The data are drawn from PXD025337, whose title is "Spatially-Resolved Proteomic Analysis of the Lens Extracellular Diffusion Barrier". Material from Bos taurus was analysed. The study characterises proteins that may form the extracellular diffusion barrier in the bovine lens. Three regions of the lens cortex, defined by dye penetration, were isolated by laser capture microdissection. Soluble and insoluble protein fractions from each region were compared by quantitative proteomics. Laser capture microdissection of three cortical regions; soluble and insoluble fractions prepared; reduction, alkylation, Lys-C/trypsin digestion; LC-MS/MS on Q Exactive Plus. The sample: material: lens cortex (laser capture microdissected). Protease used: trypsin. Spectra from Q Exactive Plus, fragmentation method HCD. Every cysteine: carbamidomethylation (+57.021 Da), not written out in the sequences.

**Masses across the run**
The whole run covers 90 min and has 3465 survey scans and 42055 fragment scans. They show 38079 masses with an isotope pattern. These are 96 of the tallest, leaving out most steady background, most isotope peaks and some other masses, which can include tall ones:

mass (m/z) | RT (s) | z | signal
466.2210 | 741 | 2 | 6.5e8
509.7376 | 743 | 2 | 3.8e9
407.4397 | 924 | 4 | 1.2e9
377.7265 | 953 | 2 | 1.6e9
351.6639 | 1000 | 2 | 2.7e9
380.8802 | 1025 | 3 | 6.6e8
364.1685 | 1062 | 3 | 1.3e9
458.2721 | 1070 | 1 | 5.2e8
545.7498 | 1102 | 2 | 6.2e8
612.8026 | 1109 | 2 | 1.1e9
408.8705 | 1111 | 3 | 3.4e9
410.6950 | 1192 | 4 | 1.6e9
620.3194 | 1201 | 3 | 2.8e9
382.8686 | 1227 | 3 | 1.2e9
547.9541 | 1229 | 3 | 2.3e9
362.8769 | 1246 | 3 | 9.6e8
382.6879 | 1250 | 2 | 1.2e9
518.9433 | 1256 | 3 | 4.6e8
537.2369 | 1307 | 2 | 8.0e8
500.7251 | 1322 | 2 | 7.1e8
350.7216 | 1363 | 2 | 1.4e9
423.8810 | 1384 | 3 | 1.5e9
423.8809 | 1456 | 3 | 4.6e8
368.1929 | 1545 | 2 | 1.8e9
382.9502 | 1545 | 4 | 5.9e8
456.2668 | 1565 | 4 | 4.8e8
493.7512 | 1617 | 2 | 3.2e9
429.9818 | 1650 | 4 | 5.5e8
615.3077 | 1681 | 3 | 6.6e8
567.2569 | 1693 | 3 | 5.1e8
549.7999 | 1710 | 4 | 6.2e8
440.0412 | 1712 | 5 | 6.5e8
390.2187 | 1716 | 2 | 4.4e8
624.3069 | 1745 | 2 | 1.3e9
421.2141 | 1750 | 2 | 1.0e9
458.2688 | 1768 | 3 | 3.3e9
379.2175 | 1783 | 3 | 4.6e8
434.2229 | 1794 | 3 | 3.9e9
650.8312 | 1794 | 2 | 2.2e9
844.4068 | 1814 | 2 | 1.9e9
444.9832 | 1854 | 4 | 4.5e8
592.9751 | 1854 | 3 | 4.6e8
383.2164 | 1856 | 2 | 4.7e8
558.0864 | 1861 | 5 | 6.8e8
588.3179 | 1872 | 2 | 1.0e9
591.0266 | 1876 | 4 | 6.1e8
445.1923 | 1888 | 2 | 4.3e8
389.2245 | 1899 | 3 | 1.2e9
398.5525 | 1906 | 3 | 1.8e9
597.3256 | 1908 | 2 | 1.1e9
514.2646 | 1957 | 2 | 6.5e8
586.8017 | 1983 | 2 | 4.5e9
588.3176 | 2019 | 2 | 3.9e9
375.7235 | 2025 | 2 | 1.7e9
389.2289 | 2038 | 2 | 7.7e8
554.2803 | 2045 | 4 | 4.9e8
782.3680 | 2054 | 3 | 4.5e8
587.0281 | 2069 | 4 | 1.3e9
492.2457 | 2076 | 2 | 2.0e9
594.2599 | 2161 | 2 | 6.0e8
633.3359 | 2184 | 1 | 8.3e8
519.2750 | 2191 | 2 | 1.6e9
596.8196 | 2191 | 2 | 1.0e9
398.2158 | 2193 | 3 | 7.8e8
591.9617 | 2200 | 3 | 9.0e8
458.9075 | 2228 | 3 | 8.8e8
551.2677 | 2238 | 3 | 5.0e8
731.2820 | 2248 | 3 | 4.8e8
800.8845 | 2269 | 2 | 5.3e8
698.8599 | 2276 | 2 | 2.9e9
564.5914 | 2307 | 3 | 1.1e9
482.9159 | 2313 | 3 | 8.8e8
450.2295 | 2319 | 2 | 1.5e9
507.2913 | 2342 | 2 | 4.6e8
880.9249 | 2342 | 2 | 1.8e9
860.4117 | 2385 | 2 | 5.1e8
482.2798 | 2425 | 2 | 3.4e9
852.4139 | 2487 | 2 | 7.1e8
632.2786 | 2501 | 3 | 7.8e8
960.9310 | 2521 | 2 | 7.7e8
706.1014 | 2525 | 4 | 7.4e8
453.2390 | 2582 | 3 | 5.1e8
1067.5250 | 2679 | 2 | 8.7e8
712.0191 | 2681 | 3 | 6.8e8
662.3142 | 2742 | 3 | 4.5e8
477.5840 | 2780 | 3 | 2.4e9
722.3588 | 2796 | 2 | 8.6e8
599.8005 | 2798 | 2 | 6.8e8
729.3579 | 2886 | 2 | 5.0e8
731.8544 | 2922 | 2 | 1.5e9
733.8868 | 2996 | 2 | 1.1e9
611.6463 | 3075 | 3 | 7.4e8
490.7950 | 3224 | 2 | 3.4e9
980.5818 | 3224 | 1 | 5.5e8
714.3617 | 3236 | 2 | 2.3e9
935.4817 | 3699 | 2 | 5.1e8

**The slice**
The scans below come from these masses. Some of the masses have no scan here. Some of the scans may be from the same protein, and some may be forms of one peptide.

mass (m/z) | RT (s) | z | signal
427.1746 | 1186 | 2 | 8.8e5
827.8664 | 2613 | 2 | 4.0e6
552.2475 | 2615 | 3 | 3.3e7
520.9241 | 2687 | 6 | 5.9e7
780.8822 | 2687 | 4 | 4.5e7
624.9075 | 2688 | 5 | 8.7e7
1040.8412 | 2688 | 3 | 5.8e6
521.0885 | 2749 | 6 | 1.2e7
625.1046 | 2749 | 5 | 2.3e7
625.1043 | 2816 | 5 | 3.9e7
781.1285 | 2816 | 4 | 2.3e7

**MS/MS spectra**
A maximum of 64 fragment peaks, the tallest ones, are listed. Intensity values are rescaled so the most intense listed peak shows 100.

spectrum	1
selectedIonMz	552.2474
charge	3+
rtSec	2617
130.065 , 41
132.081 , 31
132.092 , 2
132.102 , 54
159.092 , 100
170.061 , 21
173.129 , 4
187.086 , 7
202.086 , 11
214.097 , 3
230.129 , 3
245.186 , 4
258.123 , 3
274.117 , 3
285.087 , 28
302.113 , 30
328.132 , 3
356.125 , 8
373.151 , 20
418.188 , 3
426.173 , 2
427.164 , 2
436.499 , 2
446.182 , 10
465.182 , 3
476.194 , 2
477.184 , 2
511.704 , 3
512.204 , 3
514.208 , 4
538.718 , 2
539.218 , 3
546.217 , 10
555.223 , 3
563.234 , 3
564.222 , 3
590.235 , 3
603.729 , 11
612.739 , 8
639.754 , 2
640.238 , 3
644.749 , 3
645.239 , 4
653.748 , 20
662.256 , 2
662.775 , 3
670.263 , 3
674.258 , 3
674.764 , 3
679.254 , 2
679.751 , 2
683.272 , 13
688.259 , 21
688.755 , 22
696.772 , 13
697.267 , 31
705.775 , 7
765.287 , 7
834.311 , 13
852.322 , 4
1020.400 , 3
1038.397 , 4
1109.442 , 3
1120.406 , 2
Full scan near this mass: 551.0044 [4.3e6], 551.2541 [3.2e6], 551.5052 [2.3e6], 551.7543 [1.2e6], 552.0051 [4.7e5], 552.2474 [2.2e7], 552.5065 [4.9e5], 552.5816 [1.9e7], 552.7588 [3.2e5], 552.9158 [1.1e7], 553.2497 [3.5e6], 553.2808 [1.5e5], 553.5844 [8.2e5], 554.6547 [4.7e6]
Leading candidate: WDAWSNSHHSDSLL 0.80
Protein: Beta-crystallin B3 (CRYBB3, P19141), if the peptide is right
Interpreted peaks:
159.092	immonium W
132.102	y1+
697.267	b12-NH3++
302.113	b2+
653.748	b11-NH3++
373.151	b3+
696.772	b12-H2O++
705.775	b12++
245.186	y2+
230.129	int. AW-CO
258.123	int. AW
274.117	a2+
426.173	int. SNSH
477.184	int. HHSD
662.256	b11++

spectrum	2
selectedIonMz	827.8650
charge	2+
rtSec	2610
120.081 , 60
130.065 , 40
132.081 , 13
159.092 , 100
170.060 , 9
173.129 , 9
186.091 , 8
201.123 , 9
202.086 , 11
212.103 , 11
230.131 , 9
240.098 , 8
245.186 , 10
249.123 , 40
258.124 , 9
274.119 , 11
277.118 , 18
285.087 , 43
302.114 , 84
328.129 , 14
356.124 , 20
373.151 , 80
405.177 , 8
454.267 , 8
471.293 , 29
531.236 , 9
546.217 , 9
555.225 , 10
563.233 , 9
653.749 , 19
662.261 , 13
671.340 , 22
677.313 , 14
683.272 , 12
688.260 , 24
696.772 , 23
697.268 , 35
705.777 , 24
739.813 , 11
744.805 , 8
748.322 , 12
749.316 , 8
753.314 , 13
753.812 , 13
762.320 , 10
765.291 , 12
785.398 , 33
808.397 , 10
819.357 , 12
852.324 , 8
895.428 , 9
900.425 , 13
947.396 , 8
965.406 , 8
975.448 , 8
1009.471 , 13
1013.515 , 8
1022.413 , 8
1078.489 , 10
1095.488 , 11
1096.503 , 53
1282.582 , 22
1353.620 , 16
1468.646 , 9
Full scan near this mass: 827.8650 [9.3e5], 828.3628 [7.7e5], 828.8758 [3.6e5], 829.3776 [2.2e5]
Leading candidate: WDAWSNSHHSDSLL 0.99
Protein: Beta-crystallin B3 (CRYBB3, P19141)
Interpreted peaks:
159.092	immonium W
302.114	b2+
373.151	b3+
1096.503	y10+
697.268	b12-NH3++
705.777	b12++
696.772	b12-H2O++
1282.582	y11+
671.340	y6+
653.749	b11-NH3++
1353.620	y12+
677.313	y12++
1009.471	y9+
753.812	b13-NH3++
662.261	b11++
753.314	b13-H2O++
819.357	precursor-NH3++
274.119	a2+
245.186	y2+
808.397	y7+
762.320	b13++
1078.489	y10-H2O+
895.428	y8+
201.123	int. SL
230.131	int. AW-CO
1468.646	y13+
173.129	int. SL-CO
258.124	int. AW

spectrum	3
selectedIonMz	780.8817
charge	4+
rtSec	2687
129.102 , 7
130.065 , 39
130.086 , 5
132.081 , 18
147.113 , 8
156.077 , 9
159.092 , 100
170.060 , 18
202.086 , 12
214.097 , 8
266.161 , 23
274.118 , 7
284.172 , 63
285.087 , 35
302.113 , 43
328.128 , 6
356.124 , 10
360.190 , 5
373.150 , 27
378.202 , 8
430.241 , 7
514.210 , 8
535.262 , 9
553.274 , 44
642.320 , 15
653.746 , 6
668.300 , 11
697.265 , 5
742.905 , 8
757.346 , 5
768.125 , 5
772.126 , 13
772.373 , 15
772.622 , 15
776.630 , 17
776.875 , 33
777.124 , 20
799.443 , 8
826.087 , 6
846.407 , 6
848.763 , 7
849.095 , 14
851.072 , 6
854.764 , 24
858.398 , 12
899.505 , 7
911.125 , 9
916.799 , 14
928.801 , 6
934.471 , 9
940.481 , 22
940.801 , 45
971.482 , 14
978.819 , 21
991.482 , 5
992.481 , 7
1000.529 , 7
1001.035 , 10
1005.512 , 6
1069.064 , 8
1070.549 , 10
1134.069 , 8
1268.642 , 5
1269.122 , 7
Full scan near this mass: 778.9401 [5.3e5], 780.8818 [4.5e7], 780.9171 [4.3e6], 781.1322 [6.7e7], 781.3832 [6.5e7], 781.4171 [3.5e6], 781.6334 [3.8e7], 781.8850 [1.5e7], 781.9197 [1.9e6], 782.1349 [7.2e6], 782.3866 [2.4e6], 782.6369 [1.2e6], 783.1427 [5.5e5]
Leading candidate: WDAWSNSHHSDSLLSLRPLHIDGPDHK 0.99
Protein: Beta-crystallin B3 (CRYBB3, P19141)
Interpreted peaks:
159.092	immonium W
284.172	y2+
553.274	y5+
302.113	b2+
776.875	precursor-NH3++++ isotope
373.150	b3+
854.764	y23+++
266.161	y2-H2O+
940.481	y25+++
978.819	y26+++
777.124	precursor-NH3++++ 2nd isotope
776.630	precursor-NH3++++
916.799	y24+++
668.300	y6+
1001.035	y18++ isotope
535.262	y5-H2O+
799.443	y14++
147.113	y1+
742.905	y13++
1069.064	y19++
274.118	a2+
1000.529	y18++
899.505	y16++
129.102	y1-H2O+
653.746	b11-NH3++
697.265	b12-NH3++
130.086	y1-NH3+

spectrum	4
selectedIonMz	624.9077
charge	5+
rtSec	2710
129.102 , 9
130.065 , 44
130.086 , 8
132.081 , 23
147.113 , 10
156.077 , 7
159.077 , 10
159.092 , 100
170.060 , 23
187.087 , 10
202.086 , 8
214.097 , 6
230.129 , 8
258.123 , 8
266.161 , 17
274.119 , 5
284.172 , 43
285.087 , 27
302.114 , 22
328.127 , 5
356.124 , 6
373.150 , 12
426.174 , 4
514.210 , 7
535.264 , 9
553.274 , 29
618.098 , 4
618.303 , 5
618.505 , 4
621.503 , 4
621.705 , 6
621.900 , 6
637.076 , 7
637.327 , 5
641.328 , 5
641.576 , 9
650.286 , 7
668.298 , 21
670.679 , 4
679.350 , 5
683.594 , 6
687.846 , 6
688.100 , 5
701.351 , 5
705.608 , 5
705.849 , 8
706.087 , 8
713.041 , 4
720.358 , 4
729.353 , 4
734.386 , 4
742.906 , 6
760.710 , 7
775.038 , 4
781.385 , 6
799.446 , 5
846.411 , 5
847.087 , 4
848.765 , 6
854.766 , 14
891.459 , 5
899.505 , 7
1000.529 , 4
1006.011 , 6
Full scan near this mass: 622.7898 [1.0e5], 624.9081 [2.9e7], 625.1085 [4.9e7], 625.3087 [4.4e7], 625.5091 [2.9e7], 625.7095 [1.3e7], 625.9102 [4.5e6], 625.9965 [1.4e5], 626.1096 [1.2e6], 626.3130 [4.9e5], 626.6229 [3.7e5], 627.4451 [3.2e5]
Same neutral mass as scan 3, at another charge and at about the same time. Shared peaks include that scan's y2+, y5+, y6+, y13++, y14++, y16++, y18++ and y23+++.
Leading candidate: WDAWSNSHHSDSLLSLRPLHIDGPDHK 0.99
Protein: Beta-crystallin B3 (CRYBB3, P19141)
Interpreted peaks:
159.092	immonium W
284.172	y2+
553.274	y5+
302.114	b2+
668.298	y6+
266.161	y2-H2O+
854.766	y23+++
373.150	b3+
147.113	y1+
535.264	y5-H2O+
129.102	y1-H2O+
130.086	y1-NH3+
230.129	int. AW-CO
258.123	int. AW
650.286	y6-H2O+
899.505	y16++
621.705	precursor-NH3^5 isotope
742.906	y13++
781.385	y7+
274.119	a2+
799.446	y14++
426.174	int. SNSH
621.503	precursor-NH3^5
1000.529	y18++
734.386	y13-NH3++
713.041	y19+++

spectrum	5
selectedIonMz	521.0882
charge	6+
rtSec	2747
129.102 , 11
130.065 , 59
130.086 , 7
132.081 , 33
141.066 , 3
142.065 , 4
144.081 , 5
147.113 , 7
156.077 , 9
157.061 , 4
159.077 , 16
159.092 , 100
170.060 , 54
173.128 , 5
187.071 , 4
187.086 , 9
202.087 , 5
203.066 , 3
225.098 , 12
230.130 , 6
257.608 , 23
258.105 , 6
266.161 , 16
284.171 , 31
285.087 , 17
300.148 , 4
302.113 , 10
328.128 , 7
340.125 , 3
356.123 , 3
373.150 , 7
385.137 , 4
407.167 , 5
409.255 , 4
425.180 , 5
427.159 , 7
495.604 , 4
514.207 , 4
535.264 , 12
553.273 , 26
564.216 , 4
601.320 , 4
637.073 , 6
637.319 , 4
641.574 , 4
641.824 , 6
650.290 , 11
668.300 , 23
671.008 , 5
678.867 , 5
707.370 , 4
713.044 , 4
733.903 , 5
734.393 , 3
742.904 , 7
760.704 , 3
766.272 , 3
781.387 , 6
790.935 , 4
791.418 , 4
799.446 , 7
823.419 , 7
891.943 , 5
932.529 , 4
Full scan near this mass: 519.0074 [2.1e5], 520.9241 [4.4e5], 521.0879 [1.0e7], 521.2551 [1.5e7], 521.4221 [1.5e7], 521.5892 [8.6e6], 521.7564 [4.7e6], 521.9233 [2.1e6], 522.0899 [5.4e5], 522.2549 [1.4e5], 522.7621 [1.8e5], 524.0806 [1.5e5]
Leading candidate: WDAWSN[+0.9840]SHHSDSLLSLRPLHIDGPDHK 0.40
Protein: Beta-crystallin B3 (CRYBB3, P19141), if the peptide is right
Interpreted peaks:
159.092	immonium W
284.171	y2+
553.273	y5+
668.300	y6+
266.161	y2-H2O+
535.264	y5-H2O+
129.102	y1-H2O+
650.290	y6-H2O+
302.113	b2+
147.113	y1+
373.150	b3+
130.086	y1-NH3+
799.446	y14++
427.159	int. SN[+0.9840]SH
742.904	y13++
781.387	y7+
733.903	y13-H2O++
407.167	int. GPDH
790.935	y14-NH3++
385.137	int. DGPD
713.044	y19+++
495.604	y13+++
340.125	int. N[+0.9840]SH
734.393	y13-NH3++

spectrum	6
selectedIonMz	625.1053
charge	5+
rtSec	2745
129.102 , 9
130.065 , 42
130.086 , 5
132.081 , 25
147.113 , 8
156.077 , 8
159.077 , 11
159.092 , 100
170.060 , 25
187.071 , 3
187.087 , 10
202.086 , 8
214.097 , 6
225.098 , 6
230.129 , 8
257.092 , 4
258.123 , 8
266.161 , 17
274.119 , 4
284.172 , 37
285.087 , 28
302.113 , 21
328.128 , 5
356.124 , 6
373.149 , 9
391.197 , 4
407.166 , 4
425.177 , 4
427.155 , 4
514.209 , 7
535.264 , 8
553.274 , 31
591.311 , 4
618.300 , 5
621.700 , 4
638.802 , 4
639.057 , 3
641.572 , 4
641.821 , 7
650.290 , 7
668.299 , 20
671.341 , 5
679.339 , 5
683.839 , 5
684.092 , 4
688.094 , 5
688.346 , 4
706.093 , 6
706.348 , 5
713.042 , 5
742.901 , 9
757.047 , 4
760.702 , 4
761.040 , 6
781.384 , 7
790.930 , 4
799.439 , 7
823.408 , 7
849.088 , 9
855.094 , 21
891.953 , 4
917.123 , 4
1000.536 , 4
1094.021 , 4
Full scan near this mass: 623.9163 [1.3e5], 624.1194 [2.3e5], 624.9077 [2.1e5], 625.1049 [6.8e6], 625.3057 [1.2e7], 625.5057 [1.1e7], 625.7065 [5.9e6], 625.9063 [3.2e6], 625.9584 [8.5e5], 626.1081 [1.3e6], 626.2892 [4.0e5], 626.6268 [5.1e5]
Compared with scan 4, the neutral mass is about 0.99 Da heavier. Recurring here: scan 4's y2+, y5+, y6+, y7+, y13++, y14++, y18++ and y19+++. Shifted by that mass, divided by the ion's charge: that scan's y23+++ to 855.094.
Leading candidate: WDAWSN[+0.9840]SHHSDSLLSLRPLHIDGPDHK 0.50 / WDAWSNSHHSDSLLSLRPLHIDGPDHK picked at isotope +1 0.30
Either deamidation, or the instrument picked a heavier isotope.
Protein: Beta-crystallin B3 (CRYBB3, P19141)
Interpreted peaks, assuming the first:
159.092	immonium W
284.172	y2+
553.274	y5+
302.113	b2+
855.094	y23+++
668.299	y6+
266.161	y2-H2O+
159.077	int. DA-CO
373.149	b3+
129.102	y1-H2O+
742.901	y13++
147.113	y1+
230.129	int. AW-CO
535.264	y5-H2O+
258.123	int. AW
650.290	y6-H2O+
799.439	y14++
781.384	y7+
225.098	int. SH
713.042	y19+++
130.086	y1-NH3+
917.123	y24+++
1000.536	y18++
621.700	precursor-NH3^5
391.197	y7++
790.930	y14-NH3++
274.119	a2+
1094.021	b19-NH3++
427.155	int. SN[+0.9840]SH
407.166	int. GPDH
187.071	int. DA

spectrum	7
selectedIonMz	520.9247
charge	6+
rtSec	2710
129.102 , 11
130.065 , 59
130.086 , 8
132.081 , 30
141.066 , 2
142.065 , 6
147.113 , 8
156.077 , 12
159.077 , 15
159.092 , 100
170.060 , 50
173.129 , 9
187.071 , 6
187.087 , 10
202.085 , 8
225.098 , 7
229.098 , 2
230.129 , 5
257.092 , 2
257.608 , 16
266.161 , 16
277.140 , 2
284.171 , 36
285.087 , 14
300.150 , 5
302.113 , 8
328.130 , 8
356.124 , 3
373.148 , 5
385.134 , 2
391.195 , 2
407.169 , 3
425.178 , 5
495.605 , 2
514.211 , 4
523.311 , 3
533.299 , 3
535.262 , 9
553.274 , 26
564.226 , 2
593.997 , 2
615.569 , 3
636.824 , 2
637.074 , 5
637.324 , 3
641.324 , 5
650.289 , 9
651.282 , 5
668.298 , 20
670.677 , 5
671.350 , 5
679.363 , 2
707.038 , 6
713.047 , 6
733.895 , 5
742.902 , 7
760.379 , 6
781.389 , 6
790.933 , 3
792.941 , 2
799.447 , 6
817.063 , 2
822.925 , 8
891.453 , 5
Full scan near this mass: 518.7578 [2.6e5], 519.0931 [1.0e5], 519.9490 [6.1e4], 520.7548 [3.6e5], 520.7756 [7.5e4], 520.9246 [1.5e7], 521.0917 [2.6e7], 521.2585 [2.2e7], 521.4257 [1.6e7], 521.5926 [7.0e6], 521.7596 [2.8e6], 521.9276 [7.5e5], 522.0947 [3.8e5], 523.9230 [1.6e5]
The same neutral mass as scan 4, at another charge and at about the same time. The peaks in common include that scan's y1+, y2+, y5+, y6+, y7+, y13++, y14++ and y19+++.
Leading candidate: WDAWSNSHHSDSLLSLRPLHIDGPDHK 0.90
Protein: Beta-crystallin B3 (CRYBB3, P19141)
Interpreted peaks:
159.092	immonium W
284.171	y2+
553.274	y5+
668.298	y6+
266.161	y2-H2O+
159.077	int. DA-CO
129.102	y1-H2O+
535.262	y5-H2O+
650.289	y6-H2O+
147.113	y1+
130.086	y1-NH3+
302.113	b2+
742.902	y13++
225.098	int. SH
799.447	y14++
781.389	y7+
187.071	int. DA
713.047	y19+++
373.148	b3+
733.895	y13-H2O++
407.169	int. GPDH
790.933	y14-NH3++
533.299	y14+++
495.605	y13+++
385.134	int. DGPD
277.140	y5++
391.195	y7++

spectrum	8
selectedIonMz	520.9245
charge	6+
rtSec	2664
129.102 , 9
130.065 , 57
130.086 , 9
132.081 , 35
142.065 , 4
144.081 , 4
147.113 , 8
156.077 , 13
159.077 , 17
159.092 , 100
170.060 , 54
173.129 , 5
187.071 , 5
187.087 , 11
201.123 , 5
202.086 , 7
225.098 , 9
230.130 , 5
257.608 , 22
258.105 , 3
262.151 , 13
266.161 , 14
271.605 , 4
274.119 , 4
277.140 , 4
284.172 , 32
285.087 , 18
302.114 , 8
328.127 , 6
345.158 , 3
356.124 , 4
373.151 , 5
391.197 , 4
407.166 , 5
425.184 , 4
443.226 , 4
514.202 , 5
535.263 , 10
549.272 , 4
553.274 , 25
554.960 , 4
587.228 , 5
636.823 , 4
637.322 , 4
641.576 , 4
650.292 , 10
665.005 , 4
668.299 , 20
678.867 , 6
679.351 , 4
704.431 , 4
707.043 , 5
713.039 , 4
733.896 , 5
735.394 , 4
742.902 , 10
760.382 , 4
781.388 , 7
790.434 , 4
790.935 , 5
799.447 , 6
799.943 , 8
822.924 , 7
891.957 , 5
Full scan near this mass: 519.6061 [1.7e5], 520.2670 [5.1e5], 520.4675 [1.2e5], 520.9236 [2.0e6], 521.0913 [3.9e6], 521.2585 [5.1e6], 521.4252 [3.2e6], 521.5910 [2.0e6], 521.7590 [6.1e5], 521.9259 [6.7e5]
The same precursor as scan 7. Recurring here: scan 7's y5+, y5++, y6+, y7+, y7++, y13++, y14++ and y19+++.
Leading candidate: WDAWSNSHHSDSLLSLRPLHIDGPDHK 0.90
Protein: Beta-crystallin B3 (CRYBB3, P19141)
Interpreted peaks:
159.092	immonium W
284.172	y2+
553.274	y5+
668.299	y6+
159.077	int. DA-CO
266.161	y2-H2O+
535.263	y5-H2O+
742.902	y13++
650.292	y6-H2O+
129.102	y1-H2O+
130.086	y1-NH3+
225.098	int. SH
799.943	y14++ isotope
302.114	b2+
147.113	y1+
781.388	y7+
799.447	y14++
187.071	int. DA
201.123	int. SL
407.166	int. GPDH
790.935	y14-NH3++
373.151	b3+
733.896	y13-H2O++
173.129	int. SL-CO
790.434	y14-H2O++
713.039	y19+++
391.197	y7++
274.119	a2+
277.140	y5++
345.158	a3+

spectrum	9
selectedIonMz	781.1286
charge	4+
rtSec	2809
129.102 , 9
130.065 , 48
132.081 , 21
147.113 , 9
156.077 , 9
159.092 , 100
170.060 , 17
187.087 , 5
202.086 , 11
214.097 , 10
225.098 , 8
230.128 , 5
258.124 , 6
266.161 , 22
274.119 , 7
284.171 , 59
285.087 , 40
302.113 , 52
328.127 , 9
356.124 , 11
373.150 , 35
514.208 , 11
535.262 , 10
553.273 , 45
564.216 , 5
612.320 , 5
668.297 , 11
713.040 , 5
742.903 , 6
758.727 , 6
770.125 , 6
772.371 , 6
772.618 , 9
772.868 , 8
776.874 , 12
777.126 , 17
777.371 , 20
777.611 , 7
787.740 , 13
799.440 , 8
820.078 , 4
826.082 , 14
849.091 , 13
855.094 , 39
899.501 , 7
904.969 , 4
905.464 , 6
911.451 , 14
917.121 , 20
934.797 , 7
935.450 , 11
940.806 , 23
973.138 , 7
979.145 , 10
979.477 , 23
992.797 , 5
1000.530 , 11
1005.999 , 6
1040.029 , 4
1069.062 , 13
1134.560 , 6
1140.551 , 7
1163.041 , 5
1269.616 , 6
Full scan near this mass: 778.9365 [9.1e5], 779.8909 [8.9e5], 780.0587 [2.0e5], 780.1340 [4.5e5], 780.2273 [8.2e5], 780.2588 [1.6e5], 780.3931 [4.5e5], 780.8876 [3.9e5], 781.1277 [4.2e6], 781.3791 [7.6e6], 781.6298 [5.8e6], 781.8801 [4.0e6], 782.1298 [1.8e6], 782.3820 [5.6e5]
Against scan 7, the neutral mass is about 0.98 Da heavier. Recurring here: that scan's b3+, y1+, y2+, y5+, y6+, y13++, y14++ and y19+++.
Leading candidate: WDAWSN[+0.9840]SHHSDSLLSLRPLHIDGPDHK 0.80 / WDAWSNSHHSDSLLSLRPLHIDGPDHK picked at isotope +1 0.10
Either deamidation, or the instrument picked a heavier isotope.
Protein: Beta-crystallin B3 (CRYBB3, P19141)
Interpreted peaks, assuming the first:
159.092	immonium W
284.171	y2+
302.113	b2+
553.273	y5+
855.094	y23+++
373.150	b3+
940.806	y25+++
979.477	y26+++ isotope
266.161	y2-H2O+
777.371	precursor-NH3++++ 2nd isotope
917.121	y24+++
777.126	precursor-NH3++++ isotope
826.082	y22+++
1069.062	y19++
787.740	y21+++
776.874	precursor-NH3++++
668.297	y6+
1000.530	y18++
979.145	y26+++
535.262	y5-H2O+
147.113	y1+
129.102	y1-H2O+
225.098	int. SH
799.440	y14++
274.119	a2+
899.501	y16++
758.727	y20+++
742.903	y13++
258.124	int. AW
230.128	int. AW-CO
713.040	y19+++

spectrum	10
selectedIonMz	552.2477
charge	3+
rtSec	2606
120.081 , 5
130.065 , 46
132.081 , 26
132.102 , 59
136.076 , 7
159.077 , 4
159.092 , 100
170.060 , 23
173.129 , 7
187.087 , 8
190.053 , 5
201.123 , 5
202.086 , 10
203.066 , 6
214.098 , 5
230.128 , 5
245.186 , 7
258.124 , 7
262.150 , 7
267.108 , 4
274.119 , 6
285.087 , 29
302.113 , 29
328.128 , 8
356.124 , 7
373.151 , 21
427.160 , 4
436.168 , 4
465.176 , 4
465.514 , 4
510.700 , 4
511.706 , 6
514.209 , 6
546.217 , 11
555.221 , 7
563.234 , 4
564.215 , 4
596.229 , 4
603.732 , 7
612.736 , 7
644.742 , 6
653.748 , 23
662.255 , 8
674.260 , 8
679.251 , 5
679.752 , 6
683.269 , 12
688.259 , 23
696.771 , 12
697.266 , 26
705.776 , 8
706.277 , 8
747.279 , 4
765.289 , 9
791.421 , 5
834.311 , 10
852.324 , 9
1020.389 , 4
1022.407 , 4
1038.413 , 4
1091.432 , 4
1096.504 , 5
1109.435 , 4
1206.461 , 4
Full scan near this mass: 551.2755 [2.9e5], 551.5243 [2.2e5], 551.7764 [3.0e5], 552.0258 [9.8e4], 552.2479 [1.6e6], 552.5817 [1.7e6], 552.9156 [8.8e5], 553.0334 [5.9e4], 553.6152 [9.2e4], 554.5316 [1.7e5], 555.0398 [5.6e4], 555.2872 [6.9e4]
The same neutral mass as scan 2, at another charge and at about the same time. Shared peaks include scan 2's b2+, b3+, b11++, b12++, y2+ and y10+.
Leading candidate: WDAWSNSHHSDSLL 0.90
Protein: Beta-crystallin B3 (CRYBB3, P19141)
Interpreted peaks:
159.092	immonium W
132.102	y1+
302.113	b2+
697.266	b12-NH3++
653.748	b11-NH3++
373.151	b3+
696.771	b12-H2O++
706.277	b12++ isotope
705.776	b12++
662.255	b11++
258.124	int. AW
173.129	int. SL-CO
245.186	y2+
203.066	int. SD
274.119	a2+
230.128	int. AW-CO
201.123	int. SL
1096.504	y10+
427.160	int. HSDS
596.229	b10-NH3++

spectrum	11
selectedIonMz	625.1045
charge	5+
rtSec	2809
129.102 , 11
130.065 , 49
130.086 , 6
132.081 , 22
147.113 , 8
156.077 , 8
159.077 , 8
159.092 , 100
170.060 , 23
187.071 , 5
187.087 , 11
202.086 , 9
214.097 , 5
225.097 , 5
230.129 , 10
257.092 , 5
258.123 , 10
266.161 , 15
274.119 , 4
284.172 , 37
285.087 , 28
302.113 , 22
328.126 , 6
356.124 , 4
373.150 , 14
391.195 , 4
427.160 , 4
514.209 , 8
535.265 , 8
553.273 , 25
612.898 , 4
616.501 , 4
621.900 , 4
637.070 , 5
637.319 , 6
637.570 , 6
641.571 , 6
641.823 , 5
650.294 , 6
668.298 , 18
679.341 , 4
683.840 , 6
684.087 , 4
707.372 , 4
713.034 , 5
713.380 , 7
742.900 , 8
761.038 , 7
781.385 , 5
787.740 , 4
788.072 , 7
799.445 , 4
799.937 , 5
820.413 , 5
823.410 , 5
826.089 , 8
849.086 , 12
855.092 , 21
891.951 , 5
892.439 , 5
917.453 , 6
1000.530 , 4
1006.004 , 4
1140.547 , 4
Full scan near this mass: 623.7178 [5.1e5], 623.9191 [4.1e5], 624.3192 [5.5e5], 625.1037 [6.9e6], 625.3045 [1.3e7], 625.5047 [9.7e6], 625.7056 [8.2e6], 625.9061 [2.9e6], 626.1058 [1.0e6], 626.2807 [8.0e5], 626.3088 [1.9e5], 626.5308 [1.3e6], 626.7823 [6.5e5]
Relative to scan 7, this peptide measures about 0.98 Da heavier. Shared peaks include that scan's y1+, y2+, y5+, y6+, y7+, y7++, y13++ and y14++.
Leading candidate: WDAWSN[+0.9840]SHHSDSLLSLRPLHIDGPDHK 0.80 / WDAWSNSHHSDSLLSLRPLHIDGPDHK picked at isotope +1 0.10
Either deamidation, or the instrument picked a heavier isotope.
Protein: Beta-crystallin B3 (CRYBB3, P19141)
Interpreted peaks, assuming the first:
159.092	immonium W
284.172	y2+
553.273	y5+
302.113	b2+
855.092	y23+++
668.298	y6+
266.161	y2-H2O+
373.150	b3+
129.102	y1-H2O+
230.129	int. AW-CO
258.123	int. AW
147.113	y1+
742.900	y13++
159.077	int. DA-CO
535.265	y5-H2O+
826.089	y22+++
788.072	y21+++ isotope
650.294	y6-H2O+
130.086	y1-NH3+
225.097	int. SH
781.385	y7+
187.071	int. DA
274.119	a2+
427.160	int. SN[+0.9840]SH
787.740	y21+++
391.195	y7++
1000.530	y18++
799.445	y14++

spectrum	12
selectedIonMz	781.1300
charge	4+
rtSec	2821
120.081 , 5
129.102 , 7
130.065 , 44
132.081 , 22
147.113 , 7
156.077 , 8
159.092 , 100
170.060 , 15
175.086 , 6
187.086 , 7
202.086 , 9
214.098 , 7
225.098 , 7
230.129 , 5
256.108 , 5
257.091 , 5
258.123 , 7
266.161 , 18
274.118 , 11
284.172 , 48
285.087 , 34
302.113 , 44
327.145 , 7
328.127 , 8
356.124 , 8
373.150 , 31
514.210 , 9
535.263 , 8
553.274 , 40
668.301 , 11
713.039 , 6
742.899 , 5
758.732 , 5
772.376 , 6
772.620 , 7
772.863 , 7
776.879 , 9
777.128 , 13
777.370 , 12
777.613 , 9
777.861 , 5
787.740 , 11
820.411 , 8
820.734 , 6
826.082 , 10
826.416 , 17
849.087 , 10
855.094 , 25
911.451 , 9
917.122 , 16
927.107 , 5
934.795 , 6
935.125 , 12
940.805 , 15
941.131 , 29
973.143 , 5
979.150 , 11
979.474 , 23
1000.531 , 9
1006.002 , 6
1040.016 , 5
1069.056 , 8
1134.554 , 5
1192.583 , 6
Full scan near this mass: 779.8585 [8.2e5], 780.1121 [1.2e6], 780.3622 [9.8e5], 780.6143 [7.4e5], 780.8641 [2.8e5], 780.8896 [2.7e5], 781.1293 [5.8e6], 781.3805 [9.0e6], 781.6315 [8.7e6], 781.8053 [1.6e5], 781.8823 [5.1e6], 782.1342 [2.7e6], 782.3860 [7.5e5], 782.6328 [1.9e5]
Leading candidate: WDAWSN[+0.9840]SHHSDSLLSLRPLHIDGPDHK 0.50 / WDAWSNSHHSDSLLSLRPLHIDGPDHK picked at isotope +1 0.45
Either deamidation, or the instrument picked a heavier isotope.
Protein: Beta-crystallin B3 (CRYBB3, P19141)
Interpreted peaks, assuming the first:
159.092	immonium W
284.172	y2+
302.113	b2+
553.274	y5+
373.150	b3+
855.094	y23+++
266.161	y2-H2O+
826.416	y22+++ isotope
917.122	y24+++
940.805	y25+++
777.128	precursor-NH3++++ isotope
668.301	y6+
979.150	y26+++
787.740	y21+++
274.118	a2+
826.082	y22+++
1000.531	y18++
776.879	precursor-NH3++++
1069.056	y19++
535.263	y5-H2O+
258.123	int. AW
147.113	y1+
225.098	int. SH
129.102	y1-H2O+
713.039	y19+++
230.129	int. AW-CO
742.899	y13++
758.732	y20+++

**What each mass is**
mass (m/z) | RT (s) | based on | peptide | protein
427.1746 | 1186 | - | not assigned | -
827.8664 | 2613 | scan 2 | WDAWSNSHHSDSLL | CRYBB3
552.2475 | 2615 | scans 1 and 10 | WDAWSNSHHSDSLL | CRYBB3
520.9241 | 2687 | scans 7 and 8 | WDAWSNSHHSDSLLSLRPLHIDGPDHK | CRYBB3
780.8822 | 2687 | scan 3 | WDAWSNSHHSDSLLSLRPLHIDGPDHK | CRYBB3
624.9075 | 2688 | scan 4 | WDAWSNSHHSDSLLSLRPLHIDGPDHK | CRYBB3
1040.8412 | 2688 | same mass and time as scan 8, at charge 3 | WDAWSNSHHSDSLLSLRPLHIDGPDHK | CRYBB3
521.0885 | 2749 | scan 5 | WDAWSN[+0.9840]SHHSDSLLSLRPLHIDGPDHK (only a guess) | CRYBB3, if the peptide is right
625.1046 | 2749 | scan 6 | WDAWSN[+0.9840]SHHSDSLLSLRPLHIDGPDHK (uncertain) | CRYBB3
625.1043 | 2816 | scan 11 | WDAWSN[+0.9840]SHHSDSLLSLRPLHIDGPDHK (uncertain) | CRYBB3
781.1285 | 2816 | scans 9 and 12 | WDAWSN[+0.9840]SHHSDSLLSLRPLHIDGPDHK (uncertain) | CRYBB3

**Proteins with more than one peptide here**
- Scans 2, 3, 4, 6, 7, 8, 9, 10, 11 and 12: 2 peptides of Beta-crystallin B3 (CRYBB3, P19141). These scans cover residues 89-115 of its 211 residues. Scans 1 and 5 may belong here too.